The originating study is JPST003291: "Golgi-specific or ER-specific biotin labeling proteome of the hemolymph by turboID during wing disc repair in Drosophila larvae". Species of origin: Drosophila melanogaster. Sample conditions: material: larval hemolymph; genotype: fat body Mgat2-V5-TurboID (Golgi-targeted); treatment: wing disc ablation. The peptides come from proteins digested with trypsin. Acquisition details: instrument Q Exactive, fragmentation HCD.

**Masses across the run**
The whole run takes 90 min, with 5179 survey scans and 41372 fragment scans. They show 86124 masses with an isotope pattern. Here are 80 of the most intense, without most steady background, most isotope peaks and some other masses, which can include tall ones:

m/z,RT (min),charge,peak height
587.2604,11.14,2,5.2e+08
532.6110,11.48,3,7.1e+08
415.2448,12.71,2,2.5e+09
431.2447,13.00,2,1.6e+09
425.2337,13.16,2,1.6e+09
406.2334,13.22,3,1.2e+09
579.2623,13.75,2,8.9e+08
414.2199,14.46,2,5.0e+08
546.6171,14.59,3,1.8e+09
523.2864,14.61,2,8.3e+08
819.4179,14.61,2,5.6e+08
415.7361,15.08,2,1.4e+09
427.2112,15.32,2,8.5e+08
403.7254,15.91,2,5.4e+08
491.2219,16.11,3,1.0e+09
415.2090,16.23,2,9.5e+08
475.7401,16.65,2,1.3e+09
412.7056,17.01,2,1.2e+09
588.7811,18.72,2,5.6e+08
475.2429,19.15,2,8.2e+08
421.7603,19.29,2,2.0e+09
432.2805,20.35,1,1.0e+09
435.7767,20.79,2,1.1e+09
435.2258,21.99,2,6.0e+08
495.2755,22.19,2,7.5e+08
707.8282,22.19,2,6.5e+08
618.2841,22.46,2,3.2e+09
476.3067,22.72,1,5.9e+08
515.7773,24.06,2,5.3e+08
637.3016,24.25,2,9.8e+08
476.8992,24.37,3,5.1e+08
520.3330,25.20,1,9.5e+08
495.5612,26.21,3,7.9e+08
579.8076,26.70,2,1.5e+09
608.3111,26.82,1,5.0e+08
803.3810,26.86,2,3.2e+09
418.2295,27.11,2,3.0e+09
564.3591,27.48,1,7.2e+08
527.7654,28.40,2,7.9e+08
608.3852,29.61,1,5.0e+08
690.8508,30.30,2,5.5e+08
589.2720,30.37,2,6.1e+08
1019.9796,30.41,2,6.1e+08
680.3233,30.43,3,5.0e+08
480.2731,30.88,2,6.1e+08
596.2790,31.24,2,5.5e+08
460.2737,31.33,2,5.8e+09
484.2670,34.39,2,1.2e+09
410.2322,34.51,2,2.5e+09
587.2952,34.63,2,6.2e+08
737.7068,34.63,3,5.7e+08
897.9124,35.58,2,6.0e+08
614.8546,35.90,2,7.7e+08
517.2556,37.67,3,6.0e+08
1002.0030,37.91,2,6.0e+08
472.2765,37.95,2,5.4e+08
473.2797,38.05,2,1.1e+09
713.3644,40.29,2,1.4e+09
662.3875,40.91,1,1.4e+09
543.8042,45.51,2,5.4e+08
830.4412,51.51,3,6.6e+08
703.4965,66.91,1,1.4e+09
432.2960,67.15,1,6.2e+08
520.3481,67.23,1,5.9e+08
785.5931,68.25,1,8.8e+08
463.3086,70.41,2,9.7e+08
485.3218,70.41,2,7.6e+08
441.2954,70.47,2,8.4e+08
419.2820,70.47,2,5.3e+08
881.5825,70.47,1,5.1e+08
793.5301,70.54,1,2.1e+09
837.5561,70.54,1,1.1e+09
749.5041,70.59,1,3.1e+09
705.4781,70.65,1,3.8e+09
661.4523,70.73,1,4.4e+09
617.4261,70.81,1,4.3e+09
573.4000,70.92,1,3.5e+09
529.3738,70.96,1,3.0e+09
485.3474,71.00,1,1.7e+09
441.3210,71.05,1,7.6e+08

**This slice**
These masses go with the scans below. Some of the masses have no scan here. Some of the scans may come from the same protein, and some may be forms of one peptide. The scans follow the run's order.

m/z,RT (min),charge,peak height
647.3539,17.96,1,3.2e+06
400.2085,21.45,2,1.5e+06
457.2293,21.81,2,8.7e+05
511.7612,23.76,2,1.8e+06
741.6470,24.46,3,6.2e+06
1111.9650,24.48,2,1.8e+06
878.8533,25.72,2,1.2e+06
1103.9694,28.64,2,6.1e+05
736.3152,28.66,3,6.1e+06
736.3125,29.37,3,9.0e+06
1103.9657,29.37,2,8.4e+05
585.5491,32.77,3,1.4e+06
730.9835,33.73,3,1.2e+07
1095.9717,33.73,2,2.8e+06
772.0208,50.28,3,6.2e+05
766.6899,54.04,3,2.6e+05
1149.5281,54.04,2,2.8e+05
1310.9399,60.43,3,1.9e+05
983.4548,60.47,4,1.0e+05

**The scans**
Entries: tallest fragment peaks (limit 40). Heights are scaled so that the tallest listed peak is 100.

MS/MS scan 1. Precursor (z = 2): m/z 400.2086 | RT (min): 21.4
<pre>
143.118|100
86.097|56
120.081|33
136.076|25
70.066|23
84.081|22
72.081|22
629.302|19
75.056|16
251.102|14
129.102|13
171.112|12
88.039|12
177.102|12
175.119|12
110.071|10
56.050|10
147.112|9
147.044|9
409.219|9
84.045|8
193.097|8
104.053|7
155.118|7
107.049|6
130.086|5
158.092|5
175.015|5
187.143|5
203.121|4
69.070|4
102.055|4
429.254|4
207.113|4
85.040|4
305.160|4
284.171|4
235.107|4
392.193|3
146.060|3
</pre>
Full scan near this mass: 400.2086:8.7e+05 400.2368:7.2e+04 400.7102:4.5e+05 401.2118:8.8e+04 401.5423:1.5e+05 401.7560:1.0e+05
Candidate: none found

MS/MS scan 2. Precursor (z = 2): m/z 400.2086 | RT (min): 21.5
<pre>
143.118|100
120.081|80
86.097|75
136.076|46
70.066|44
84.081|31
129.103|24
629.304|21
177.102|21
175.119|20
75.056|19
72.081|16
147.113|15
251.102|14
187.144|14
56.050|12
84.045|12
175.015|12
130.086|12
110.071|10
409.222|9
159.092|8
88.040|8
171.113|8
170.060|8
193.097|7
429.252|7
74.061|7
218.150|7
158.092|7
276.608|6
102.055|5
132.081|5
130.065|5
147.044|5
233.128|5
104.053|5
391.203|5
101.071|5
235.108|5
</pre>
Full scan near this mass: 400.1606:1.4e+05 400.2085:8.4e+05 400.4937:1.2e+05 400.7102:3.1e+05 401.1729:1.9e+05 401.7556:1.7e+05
Candidate: none found

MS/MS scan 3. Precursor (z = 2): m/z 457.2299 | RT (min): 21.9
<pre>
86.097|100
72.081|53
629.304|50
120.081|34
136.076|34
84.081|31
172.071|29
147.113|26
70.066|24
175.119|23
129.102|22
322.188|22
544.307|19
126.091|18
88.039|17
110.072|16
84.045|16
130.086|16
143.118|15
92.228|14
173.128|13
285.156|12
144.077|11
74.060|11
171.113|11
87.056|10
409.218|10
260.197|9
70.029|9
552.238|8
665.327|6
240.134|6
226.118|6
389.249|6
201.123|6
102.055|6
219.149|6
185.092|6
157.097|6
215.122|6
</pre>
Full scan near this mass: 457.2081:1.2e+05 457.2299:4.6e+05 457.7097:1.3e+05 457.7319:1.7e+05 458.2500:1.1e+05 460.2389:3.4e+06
Candidate: NGIGYSFR
Assignment confidence: 0.95
Protein: Larval serum protein 1 beta chain (Lsp1beta, P11996)
Labelled peaks: 86.097 -> imm(L/I); 87.056 -> a1; 120.081 -> imm(F); 136.076 -> imm(Y); 143.118 -> int(GI-28); 144.077 -> a2; 171.113 -> int(GI); 172.071 -> b2; 175.119 -> y1; 285.156 -> b3; 322.188 -> y2; 409.218 -> y3; 629.304 -> y5

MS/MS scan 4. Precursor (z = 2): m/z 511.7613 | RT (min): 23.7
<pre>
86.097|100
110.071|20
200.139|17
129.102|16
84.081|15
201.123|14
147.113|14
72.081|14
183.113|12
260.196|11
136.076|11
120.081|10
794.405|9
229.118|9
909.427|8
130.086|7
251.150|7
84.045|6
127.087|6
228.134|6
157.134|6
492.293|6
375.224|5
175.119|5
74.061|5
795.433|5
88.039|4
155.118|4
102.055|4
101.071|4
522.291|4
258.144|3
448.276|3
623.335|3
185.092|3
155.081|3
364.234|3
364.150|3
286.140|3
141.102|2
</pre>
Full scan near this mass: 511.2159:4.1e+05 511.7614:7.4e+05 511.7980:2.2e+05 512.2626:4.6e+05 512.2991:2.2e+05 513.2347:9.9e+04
Candidate: LDGNTFDLK
Assignment confidence: 0.99
Protein: Larval serum protein 1 beta chain (Lsp1beta, P11996)
Labelled peaks: 74.061 -> imm(T); 84.081 -> imm(K-17); 86.097 -> imm(L/I); 88.039 -> imm(D); 120.081 -> imm(F); 129.102 -> y1-18; 130.086 -> y1-17; 147.113 -> y1; 201.123 -> a2; 229.118 -> b2; 258.144 -> a3; 260.196 -> y2; 286.140 -> b3; 364.150 -> int(TFD); 375.224 -> y3; 522.291 -> y4; 623.335 -> y5; 794.405 -> y7; 909.427 -> y8

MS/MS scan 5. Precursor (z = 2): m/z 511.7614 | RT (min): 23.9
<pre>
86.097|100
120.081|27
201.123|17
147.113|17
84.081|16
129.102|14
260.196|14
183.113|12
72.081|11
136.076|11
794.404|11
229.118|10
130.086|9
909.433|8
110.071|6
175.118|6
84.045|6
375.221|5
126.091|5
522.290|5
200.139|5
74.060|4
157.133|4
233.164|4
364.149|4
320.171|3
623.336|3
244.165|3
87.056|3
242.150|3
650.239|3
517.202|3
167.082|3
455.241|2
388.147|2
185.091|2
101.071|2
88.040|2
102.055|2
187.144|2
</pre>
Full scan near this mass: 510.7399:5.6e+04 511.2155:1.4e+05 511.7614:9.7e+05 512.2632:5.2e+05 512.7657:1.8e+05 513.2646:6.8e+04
Same precursor as scan 4 and at about the same time. Shared peaks include scan 4's b2, y1, y2, y3, y4, y5, y7 and y8.
Candidate: LDGNTFDLK
Assignment confidence: 0.99
Protein: Larval serum protein 1 beta chain (Lsp1beta, P11996)
Labelled peaks: 74.060 -> imm(T); 84.081 -> imm(K-17); 86.097 -> imm(L/I); 87.056 -> imm(N); 88.040 -> imm(D); 120.081 -> imm(F); 129.102 -> y1-18; 130.086 -> y1-17; 147.113 -> y1; 201.123 -> a2; 229.118 -> b2; 260.196 -> y2; 364.149 -> int(TFD); 375.221 -> y3; 388.147 -> int(DGNT); 522.290 -> y4; 623.336 -> y5; 794.404 -> y7; 909.433 -> y8

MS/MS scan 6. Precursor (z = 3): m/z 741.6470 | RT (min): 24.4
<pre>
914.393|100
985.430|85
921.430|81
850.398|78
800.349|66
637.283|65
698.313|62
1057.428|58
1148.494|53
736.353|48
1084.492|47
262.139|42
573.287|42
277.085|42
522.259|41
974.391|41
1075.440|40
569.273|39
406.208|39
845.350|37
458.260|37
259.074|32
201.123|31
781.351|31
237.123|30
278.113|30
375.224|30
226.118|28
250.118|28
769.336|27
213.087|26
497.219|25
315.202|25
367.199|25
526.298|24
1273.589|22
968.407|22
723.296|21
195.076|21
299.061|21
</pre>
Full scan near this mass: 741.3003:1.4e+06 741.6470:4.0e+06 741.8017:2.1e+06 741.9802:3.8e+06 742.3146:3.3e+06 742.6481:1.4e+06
Candidate: KNYYEM[Oxidation]ETYANYDM[Oxidation]LDK
Assignment confidence: 0.99
Protein: Larval serum protein 1 beta chain (Lsp1beta, P11996)
Labelled peaks: 226.118 -> b2-17; 250.118 -> int(NY-28); 259.074 -> int(EM[Oxidation]-18); 262.139 -> y2; 277.085 -> int(EM[Oxidation]); 278.113 -> int(NY); 375.224 -> y3; 406.208 -> b3; 458.260 -> y4-64; 522.259 -> y4; 569.273 -> b4; 573.287 -> y5-64; 637.283 -> y5; 698.313 -> b5; 736.353 -> y6-64; 781.351 -> b6-64; 800.349 -> y6; 845.350 -> b6; 850.398 -> y7-64; 914.393 -> y7; 921.430 -> y8-64; 968.407 -> y8-17; 974.391 -> b7; 985.430 -> y8; 1057.428 -> b8-18; 1075.440 -> b8; 1084.492 -> y9-64; 1148.494 -> y9

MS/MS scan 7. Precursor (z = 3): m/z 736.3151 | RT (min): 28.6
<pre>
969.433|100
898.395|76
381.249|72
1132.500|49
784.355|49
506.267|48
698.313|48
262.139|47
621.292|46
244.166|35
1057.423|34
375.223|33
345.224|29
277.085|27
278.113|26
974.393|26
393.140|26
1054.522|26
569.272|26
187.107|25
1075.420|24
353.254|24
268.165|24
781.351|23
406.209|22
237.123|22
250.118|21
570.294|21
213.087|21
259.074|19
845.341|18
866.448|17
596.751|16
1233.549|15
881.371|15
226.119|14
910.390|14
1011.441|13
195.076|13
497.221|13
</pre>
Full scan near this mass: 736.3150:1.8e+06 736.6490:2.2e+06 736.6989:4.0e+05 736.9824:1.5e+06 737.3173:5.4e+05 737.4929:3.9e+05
Against scan 6, this peptide measures about 16.00 Da lighter. Shared peaks include that scan's b3, b4, b5, b6, b7, y2 and y3. Moved by the same mass: scan 6's y4 to 506.267, y5 to 621.292, y6 to 784.355, y7 to 898.395, y8 to 969.433.
Candidate: KNYYEM[Oxidation]ETYANYDMLDK
Assignment confidence: 0.99
Protein: Larval serum protein 1 beta chain (Lsp1beta, P11996)
Labelled peaks: 226.119 -> b2-17; 250.118 -> int(NY-28); 259.074 -> int(EM[Oxidation]-18); 262.139 -> y2; 277.085 -> int(EM[Oxidation]); 278.113 -> int(NY); 375.223 -> y3; 393.140 -> int(NYD); 406.209 -> b3; 506.267 -> y4; 569.272 -> b4; 621.292 -> y5; 698.313 -> b5; 781.351 -> b6-64; 784.355 -> y6; 845.341 -> b6; 881.371 -> y7-17; 898.395 -> y7; 910.390 -> b7-64; 969.433 -> y8; 974.393 -> b7; 1011.441 -> b8-64; 1057.423 -> b8-18; 1132.500 -> y9; 1233.549 -> y10

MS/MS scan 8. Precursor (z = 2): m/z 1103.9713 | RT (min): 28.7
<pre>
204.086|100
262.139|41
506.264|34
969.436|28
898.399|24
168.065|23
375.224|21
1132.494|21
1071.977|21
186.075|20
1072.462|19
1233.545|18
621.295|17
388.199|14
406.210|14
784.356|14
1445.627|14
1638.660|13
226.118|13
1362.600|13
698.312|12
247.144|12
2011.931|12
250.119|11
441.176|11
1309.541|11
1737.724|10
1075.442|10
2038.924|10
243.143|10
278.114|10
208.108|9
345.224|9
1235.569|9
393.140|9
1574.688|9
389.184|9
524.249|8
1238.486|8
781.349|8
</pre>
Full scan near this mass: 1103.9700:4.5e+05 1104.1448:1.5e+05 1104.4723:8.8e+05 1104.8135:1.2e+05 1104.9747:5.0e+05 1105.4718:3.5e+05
The same neutral mass as scan 7, at another charge and at about the same time. The peaks in common include that scan's y3, y4, y5, y6, y7, y8, y9 and y10.
Candidate: KNYYEM[Oxidation]ETYANYDMLDK
Assignment confidence: 0.99
Protein: Larval serum protein 1 beta chain (Lsp1beta, P11996)
Labelled peaks: 226.118 -> b2-17; 243.143 -> b2; 250.119 -> int(NY-28); 262.139 -> y2; 278.114 -> int(NY); 375.224 -> y3; 388.199 -> b3-18; 389.184 -> b3-17; 393.140 -> int(NYD); 406.210 -> b3; 441.176 -> int(NYY); 506.264 -> y4; 621.295 -> y5; 698.312 -> b5; 781.349 -> b6-64; 784.356 -> y6; 898.399 -> y7; 969.436 -> y8; 1071.977 -> p-64(2+); 1075.442 -> b8; 1132.494 -> y9; 1233.545 -> y10; 1238.486 -> b9; 1309.541 -> b10; 1362.600 -> y11; 1445.627 -> y12-64; 1638.660 -> y13; 1737.724 -> y14-64

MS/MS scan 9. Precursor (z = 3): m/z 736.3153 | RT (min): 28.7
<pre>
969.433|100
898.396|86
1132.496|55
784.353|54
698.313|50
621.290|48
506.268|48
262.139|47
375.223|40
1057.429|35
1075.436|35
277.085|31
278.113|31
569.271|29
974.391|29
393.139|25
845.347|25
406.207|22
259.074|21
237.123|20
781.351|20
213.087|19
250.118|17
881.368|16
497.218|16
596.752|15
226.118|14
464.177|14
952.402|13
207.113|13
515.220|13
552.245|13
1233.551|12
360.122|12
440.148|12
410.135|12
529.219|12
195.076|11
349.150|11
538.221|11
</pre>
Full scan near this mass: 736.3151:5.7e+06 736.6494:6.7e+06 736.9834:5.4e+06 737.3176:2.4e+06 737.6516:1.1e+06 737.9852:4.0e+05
The same precursor as scan 7 and at about the same time. Shared peaks include that scan's y3, y4, y5, y6, y7, y8, y9 and y10.
Candidate: KNYYEM[Oxidation]ETYANYDMLDK
Assignment confidence: 0.99
Protein: Larval serum protein 1 beta chain (Lsp1beta, P11996)
Labelled peaks: 226.118 -> b2-17; 250.118 -> int(NY-28); 259.074 -> int(EM[Oxidation]-18); 262.139 -> y2; 277.085 -> int(EM[Oxidation]); 278.113 -> int(NY); 349.150 -> int(YAN); 375.223 -> y3; 393.139 -> int(NYD); 406.207 -> b3; 410.135 -> int(YDM); 440.148 -> int(YEM[Oxidation]); 464.177 -> int(ANYD); 506.268 -> y4; 529.219 -> b8-18(2+); 538.221 -> b8(2+); 552.245 -> b4-17; 569.271 -> b4; 621.290 -> y5; 698.313 -> b5; 781.351 -> b6-64; 784.353 -> y6; 845.347 -> b6; 881.368 -> y7-17; 898.396 -> y7; 952.402 -> y8-17; 969.433 -> y8; 974.391 -> b7; 1057.429 -> b8-18; 1075.436 -> b8; 1132.496 -> y9; 1233.551 -> y10

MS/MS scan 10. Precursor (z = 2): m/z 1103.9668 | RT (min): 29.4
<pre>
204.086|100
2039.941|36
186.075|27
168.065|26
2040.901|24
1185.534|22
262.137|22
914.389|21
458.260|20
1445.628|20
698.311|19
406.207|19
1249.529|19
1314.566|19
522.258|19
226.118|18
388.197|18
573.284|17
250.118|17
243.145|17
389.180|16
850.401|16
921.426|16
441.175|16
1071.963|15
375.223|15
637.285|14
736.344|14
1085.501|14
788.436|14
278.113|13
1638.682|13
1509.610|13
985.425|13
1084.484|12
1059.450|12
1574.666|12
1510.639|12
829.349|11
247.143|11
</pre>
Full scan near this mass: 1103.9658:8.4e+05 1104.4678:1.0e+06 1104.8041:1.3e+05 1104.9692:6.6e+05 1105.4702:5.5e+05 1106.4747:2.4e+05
Same neutral mass as scan 7, in a different charge state. A modification may sit on another residue here, which would move the fragments between the two sites. The peaks in common include scan 7's b3, b5, y2 and y3.
Candidate: KNYYEMETYANYDM[Oxidation]LDK
Assignment confidence: 0.99
Protein: Larval serum protein 1 beta chain (Lsp1beta, P11996)
Labelled peaks: 226.118 -> b2-17; 243.145 -> b2; 262.137 -> y2; 375.223 -> y3; 388.197 -> b3-18; 389.180 -> b3-17; 406.207 -> b3; 441.175 -> int(NYY); 458.260 -> y4-64; 522.258 -> y4; 573.284 -> y5-64; 637.285 -> y5; 698.311 -> b5; 736.344 -> y6-64; 829.349 -> b6; 914.389 -> y7; 921.426 -> y8-64; 985.425 -> y8; 1059.450 -> b8; 1071.963 -> p-64(2+); 1084.484 -> y9-64; 1185.534 -> y10-64; 1249.529 -> y10; 1445.628 -> y12-64; 1509.610 -> y12; 1574.666 -> y13-64; 1638.682 -> y13

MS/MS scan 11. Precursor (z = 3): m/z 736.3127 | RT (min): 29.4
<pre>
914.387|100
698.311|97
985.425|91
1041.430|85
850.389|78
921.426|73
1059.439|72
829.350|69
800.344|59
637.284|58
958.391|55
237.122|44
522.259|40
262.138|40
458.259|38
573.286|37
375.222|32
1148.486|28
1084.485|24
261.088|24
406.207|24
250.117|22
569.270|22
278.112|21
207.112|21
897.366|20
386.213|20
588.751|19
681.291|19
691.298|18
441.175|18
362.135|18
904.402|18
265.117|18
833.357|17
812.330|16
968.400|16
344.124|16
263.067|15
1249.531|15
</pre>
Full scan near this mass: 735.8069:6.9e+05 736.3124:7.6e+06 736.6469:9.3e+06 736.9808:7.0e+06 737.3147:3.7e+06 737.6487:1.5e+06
The same neutral mass as scan 10, in a different charge state and at about the same time. Recurring here: that scan's b8, y2, y3, y4, y5, y7, y8 and y10.
Candidate: KNYYEMETYANYDM[Oxidation]LDK
Assignment confidence: 0.99
Protein: Larval serum protein 1 beta chain (Lsp1beta, P11996)
Labelled peaks: 237.122 -> int(TY-28); 250.117 -> int(NY-28); 261.088 -> int(EM); 262.138 -> y2; 263.067 -> int(DM[Oxidation]); 265.117 -> int(TY); 278.112 -> int(NY); 344.124 -> int(MET-18); 362.135 -> int(MET); 375.222 -> y3; 406.207 -> b3; 441.175 -> int(NYY); 458.259 -> y4-64; 522.259 -> y4; 569.270 -> b4; 573.286 -> y5-64; 637.284 -> y5; 698.311 -> b5; 800.344 -> y6; 812.330 -> b6-17; 829.350 -> b6; 850.389 -> y7-64; 897.366 -> y7-17; 914.387 -> y7; 921.426 -> y8-64; 958.391 -> b7; 968.400 -> y8-17; 985.425 -> y8; 1041.430 -> b8-18; 1059.439 -> b8; 1084.485 -> y9-64; 1148.486 -> y9; 1249.531 -> y10

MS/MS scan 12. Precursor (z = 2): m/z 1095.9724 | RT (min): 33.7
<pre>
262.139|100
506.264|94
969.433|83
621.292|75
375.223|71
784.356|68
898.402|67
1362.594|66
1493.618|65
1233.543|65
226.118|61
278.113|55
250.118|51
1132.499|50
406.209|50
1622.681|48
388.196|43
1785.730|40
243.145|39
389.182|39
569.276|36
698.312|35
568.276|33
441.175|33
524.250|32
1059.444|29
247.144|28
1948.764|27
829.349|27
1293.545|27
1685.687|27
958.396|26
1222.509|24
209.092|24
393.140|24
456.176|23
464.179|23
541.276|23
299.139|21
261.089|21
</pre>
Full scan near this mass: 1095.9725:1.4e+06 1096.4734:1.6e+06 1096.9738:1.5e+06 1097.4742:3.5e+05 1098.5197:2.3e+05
Relative to scan 11, the neutral mass is about 15.99 Da lighter. The peaks in common include that scan's b3, b4, b5, b6, b7, b8, y2 and y3. Shifted by that mass: scan 11's y4 to 506.264, y5 to 621.292, y6 to 784.356, y7 to 898.402, y8 to 969.433.
Candidate: KNYYEMETYANYDMLDK
Assignment confidence: 0.99
Protein: Larval serum protein 1 beta chain (Lsp1beta, P11996)
Labelled peaks: 226.118 -> b2-17; 243.145 -> b2; 250.118 -> int(NY-28); 261.089 -> int(EM); 262.139 -> y2; 278.113 -> int(NY); 375.223 -> y3; 388.196 -> b3-18; 389.182 -> b3-17; 393.140 -> int(NYD); 406.209 -> b3; 441.175 -> int(NYY); 456.176 -> int(YYE); 464.179 -> int(ANYD); 506.264 -> y4; 541.276 -> a4; 569.276 -> b4; 621.292 -> y5; 698.312 -> b5; 784.356 -> y6; 829.349 -> b6; 898.402 -> y7; 958.396 -> b7; 969.433 -> y8; 1059.444 -> b8; 1132.499 -> y9; 1222.509 -> b9; 1233.543 -> y10; 1293.545 -> b10; 1362.594 -> y11; 1493.618 -> y12; 1622.681 -> y13; 1685.687 -> b13; 1785.730 -> y14

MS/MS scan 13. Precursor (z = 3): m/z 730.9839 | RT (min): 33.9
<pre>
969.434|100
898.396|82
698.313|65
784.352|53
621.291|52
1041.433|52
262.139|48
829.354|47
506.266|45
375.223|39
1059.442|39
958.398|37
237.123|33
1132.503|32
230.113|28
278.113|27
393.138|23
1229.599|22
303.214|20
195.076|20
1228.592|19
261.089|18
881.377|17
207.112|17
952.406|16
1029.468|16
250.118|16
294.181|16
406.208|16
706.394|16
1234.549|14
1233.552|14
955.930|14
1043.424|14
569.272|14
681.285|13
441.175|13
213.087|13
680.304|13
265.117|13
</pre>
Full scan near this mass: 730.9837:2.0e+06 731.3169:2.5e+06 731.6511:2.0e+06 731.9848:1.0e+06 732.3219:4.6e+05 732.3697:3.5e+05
The same neutral mass as scan 12, at another charge and at about the same time. The peaks in common include scan 12's y3, y4, y5, y6, y7, y8, y9 and y10.
Candidate: KNYYEMETYANYDMLDK
Assignment confidence: 0.99
Protein: Larval serum protein 1 beta chain (Lsp1beta, P11996)
Labelled peaks: 237.123 -> int(TY-28); 250.118 -> int(NY-28); 261.089 -> int(EM); 262.139 -> y2; 265.117 -> int(TY); 278.113 -> int(NY); 375.223 -> y3; 393.138 -> int(NYD); 406.208 -> b3; 441.175 -> int(NYY); 506.266 -> y4; 569.272 -> b4; 621.291 -> y5; 680.304 -> b5-18; 681.285 -> b5-17; 698.313 -> b5; 784.352 -> y6; 829.354 -> b6; 881.377 -> y7-17; 898.396 -> y7; 952.406 -> y8-17; 958.398 -> b7; 969.434 -> y8; 1041.433 -> b8-18; 1059.442 -> b8; 1132.503 -> y9; 1233.552 -> y10; 1234.549 -> y10 13C

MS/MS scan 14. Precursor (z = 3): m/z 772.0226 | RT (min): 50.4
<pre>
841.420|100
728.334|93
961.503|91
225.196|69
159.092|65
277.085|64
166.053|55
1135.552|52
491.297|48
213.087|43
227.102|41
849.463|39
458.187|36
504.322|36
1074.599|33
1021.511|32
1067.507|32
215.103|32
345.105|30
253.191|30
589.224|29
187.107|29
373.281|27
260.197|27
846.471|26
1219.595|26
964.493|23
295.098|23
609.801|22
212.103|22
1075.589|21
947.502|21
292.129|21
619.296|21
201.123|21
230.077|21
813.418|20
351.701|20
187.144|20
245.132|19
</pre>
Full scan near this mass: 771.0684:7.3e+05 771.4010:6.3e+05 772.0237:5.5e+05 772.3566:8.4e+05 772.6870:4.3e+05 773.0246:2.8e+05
Candidate: LSHGFGEIPEFSWYQQIEM[Oxidation]
Assignment confidence: 0.90
Protein: Larval serum protein 1 beta chain (Lsp1beta, P11996)
Labelled peaks: 159.092 -> imm(W); 166.053 -> y1; 201.123 -> b2; 277.085 -> y2-18; 295.098 -> y2; 728.334 -> b7; 841.420 -> b8; 1067.507 -> b10

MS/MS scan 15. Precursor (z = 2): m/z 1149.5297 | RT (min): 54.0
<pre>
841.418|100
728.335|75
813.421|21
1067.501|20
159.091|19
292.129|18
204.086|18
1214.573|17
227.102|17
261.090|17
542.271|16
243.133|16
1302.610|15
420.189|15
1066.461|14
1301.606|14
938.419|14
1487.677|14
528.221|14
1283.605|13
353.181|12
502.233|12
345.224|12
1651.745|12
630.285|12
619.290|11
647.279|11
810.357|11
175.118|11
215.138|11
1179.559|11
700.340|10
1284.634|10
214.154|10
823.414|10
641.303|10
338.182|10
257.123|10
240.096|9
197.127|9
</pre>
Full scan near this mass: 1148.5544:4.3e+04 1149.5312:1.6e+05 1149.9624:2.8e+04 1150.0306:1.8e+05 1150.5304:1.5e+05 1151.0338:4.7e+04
Against scan 14, this peptide measures about 16.00 Da lighter. Recurring here: scan 14's b7, b8 and b10.
Candidate: LSHGFGEIPEFSWYQQIEM
Assignment confidence: 0.90
Protein: Larval serum protein 1 beta chain (Lsp1beta, P11996)
Labelled peaks: 159.091 -> imm(W); 215.138 -> int(EI-28); 227.102 -> int(PE); 243.133 -> int(EI); 257.123 -> int(QQ); 261.090 -> y2-18; 292.129 -> int(YQ); 338.182 -> b3; 502.233 -> y4-18; 542.271 -> b5; 630.285 -> y5-18; 647.279 -> int(PEFSW); 700.340 -> a7; 728.335 -> b7; 813.421 -> a8; 823.414 -> b8-18; 841.418 -> b8; 1066.461 -> y8-18; 1067.501 -> b10; 1214.573 -> b11; 1283.605 -> b12-18; 1301.606 -> b12; 1302.610 -> b12 13C; 1487.677 -> b13

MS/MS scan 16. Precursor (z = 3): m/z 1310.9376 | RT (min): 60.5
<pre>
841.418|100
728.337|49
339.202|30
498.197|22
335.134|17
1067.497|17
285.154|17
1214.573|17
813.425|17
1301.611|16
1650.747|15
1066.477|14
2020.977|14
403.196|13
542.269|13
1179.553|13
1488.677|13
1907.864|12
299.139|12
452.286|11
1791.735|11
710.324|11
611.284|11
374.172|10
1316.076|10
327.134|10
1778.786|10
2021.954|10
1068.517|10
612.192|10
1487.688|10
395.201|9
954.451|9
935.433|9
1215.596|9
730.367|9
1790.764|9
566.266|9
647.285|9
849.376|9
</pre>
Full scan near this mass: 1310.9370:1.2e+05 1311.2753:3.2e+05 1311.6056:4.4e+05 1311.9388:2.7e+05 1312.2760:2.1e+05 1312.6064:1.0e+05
Relative to scan 14, this peptide measures about 1616.74 Da heavier. The peaks in common include that scan's b7, b8 and b10.
Candidate: LSHGFGEIPEFSWYQQIEM[Oxidation]GYDPQLIYYNGIGY
Assignment confidence: 0.90
Protein: Larval serum protein 1 beta chain (Lsp1beta, P11996)
Labelled peaks: 285.154 -> int(NGI); 299.139 -> int(YY-28); 327.134 -> int(YY); 335.134 -> int(YNG); 339.202 -> int(PQL); 374.172 -> int(PEF); 395.201 -> b4; 452.286 -> int(PQLI); 498.197 -> int(YYNG); 542.269 -> b5; 710.324 -> b7-18; 728.337 -> b7; 813.425 -> a8; 841.418 -> b8; 849.376 -> y7; 1066.477 -> b18-17(2+); 1067.497 -> b10; 1214.573 -> b11; 1301.611 -> b12; 1316.076 -> b22(2+); 1487.688 -> b13; 1650.747 -> b14; 1778.786 -> b15

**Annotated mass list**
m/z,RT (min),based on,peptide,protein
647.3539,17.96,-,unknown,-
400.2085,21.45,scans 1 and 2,unknown,-
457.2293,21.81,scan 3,NGIGYSFR,Lsp1beta
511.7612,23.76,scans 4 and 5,LDGNTFDLK,Lsp1beta
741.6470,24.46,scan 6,KNYYEM[Oxidation]ETYANYDM[Oxidation]LDK,Lsp1beta
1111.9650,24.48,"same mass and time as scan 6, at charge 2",KNYYEM[Oxidation]ETYANYDM[Oxidation]LDK,Lsp1beta
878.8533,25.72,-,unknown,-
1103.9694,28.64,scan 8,KNYYEM[Oxidation]ETYANYDMLDK,Lsp1beta
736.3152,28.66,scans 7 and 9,KNYYEM[Oxidation]ETYANYDMLDK,Lsp1beta
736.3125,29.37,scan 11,KNYYEMETYANYDM[Oxidation]LDK,Lsp1beta
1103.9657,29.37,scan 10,KNYYEMETYANYDM[Oxidation]LDK,Lsp1beta
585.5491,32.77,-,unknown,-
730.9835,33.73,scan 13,KNYYEMETYANYDMLDK,Lsp1beta
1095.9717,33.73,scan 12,KNYYEMETYANYDMLDK,Lsp1beta
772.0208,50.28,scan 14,LSHGFGEIPEFSWYQQIEM[Oxidation],Lsp1beta
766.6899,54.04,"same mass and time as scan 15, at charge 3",LSHGFGEIPEFSWYQQIEM,Lsp1beta
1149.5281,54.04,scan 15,LSHGFGEIPEFSWYQQIEM,Lsp1beta
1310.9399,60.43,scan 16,LSHGFGEIPEFSWYQQIEM[Oxidation]GYDPQLIYYNGIGY,Lsp1beta
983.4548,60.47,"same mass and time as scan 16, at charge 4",LSHGFGEIPEFSWYQQIEM[Oxidation]GYDPQLIYYNGIGY,Lsp1beta

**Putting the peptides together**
- Scans 3, 4, 5, 6, 7, 8, 9, 10, 11, 12, 13, 14, 15 and 16: 5 peptides of Larval serum protein 1 beta chain (Lsp1beta, P11996). These scans cover residues 311-319 and 343-395 of its 789 residues.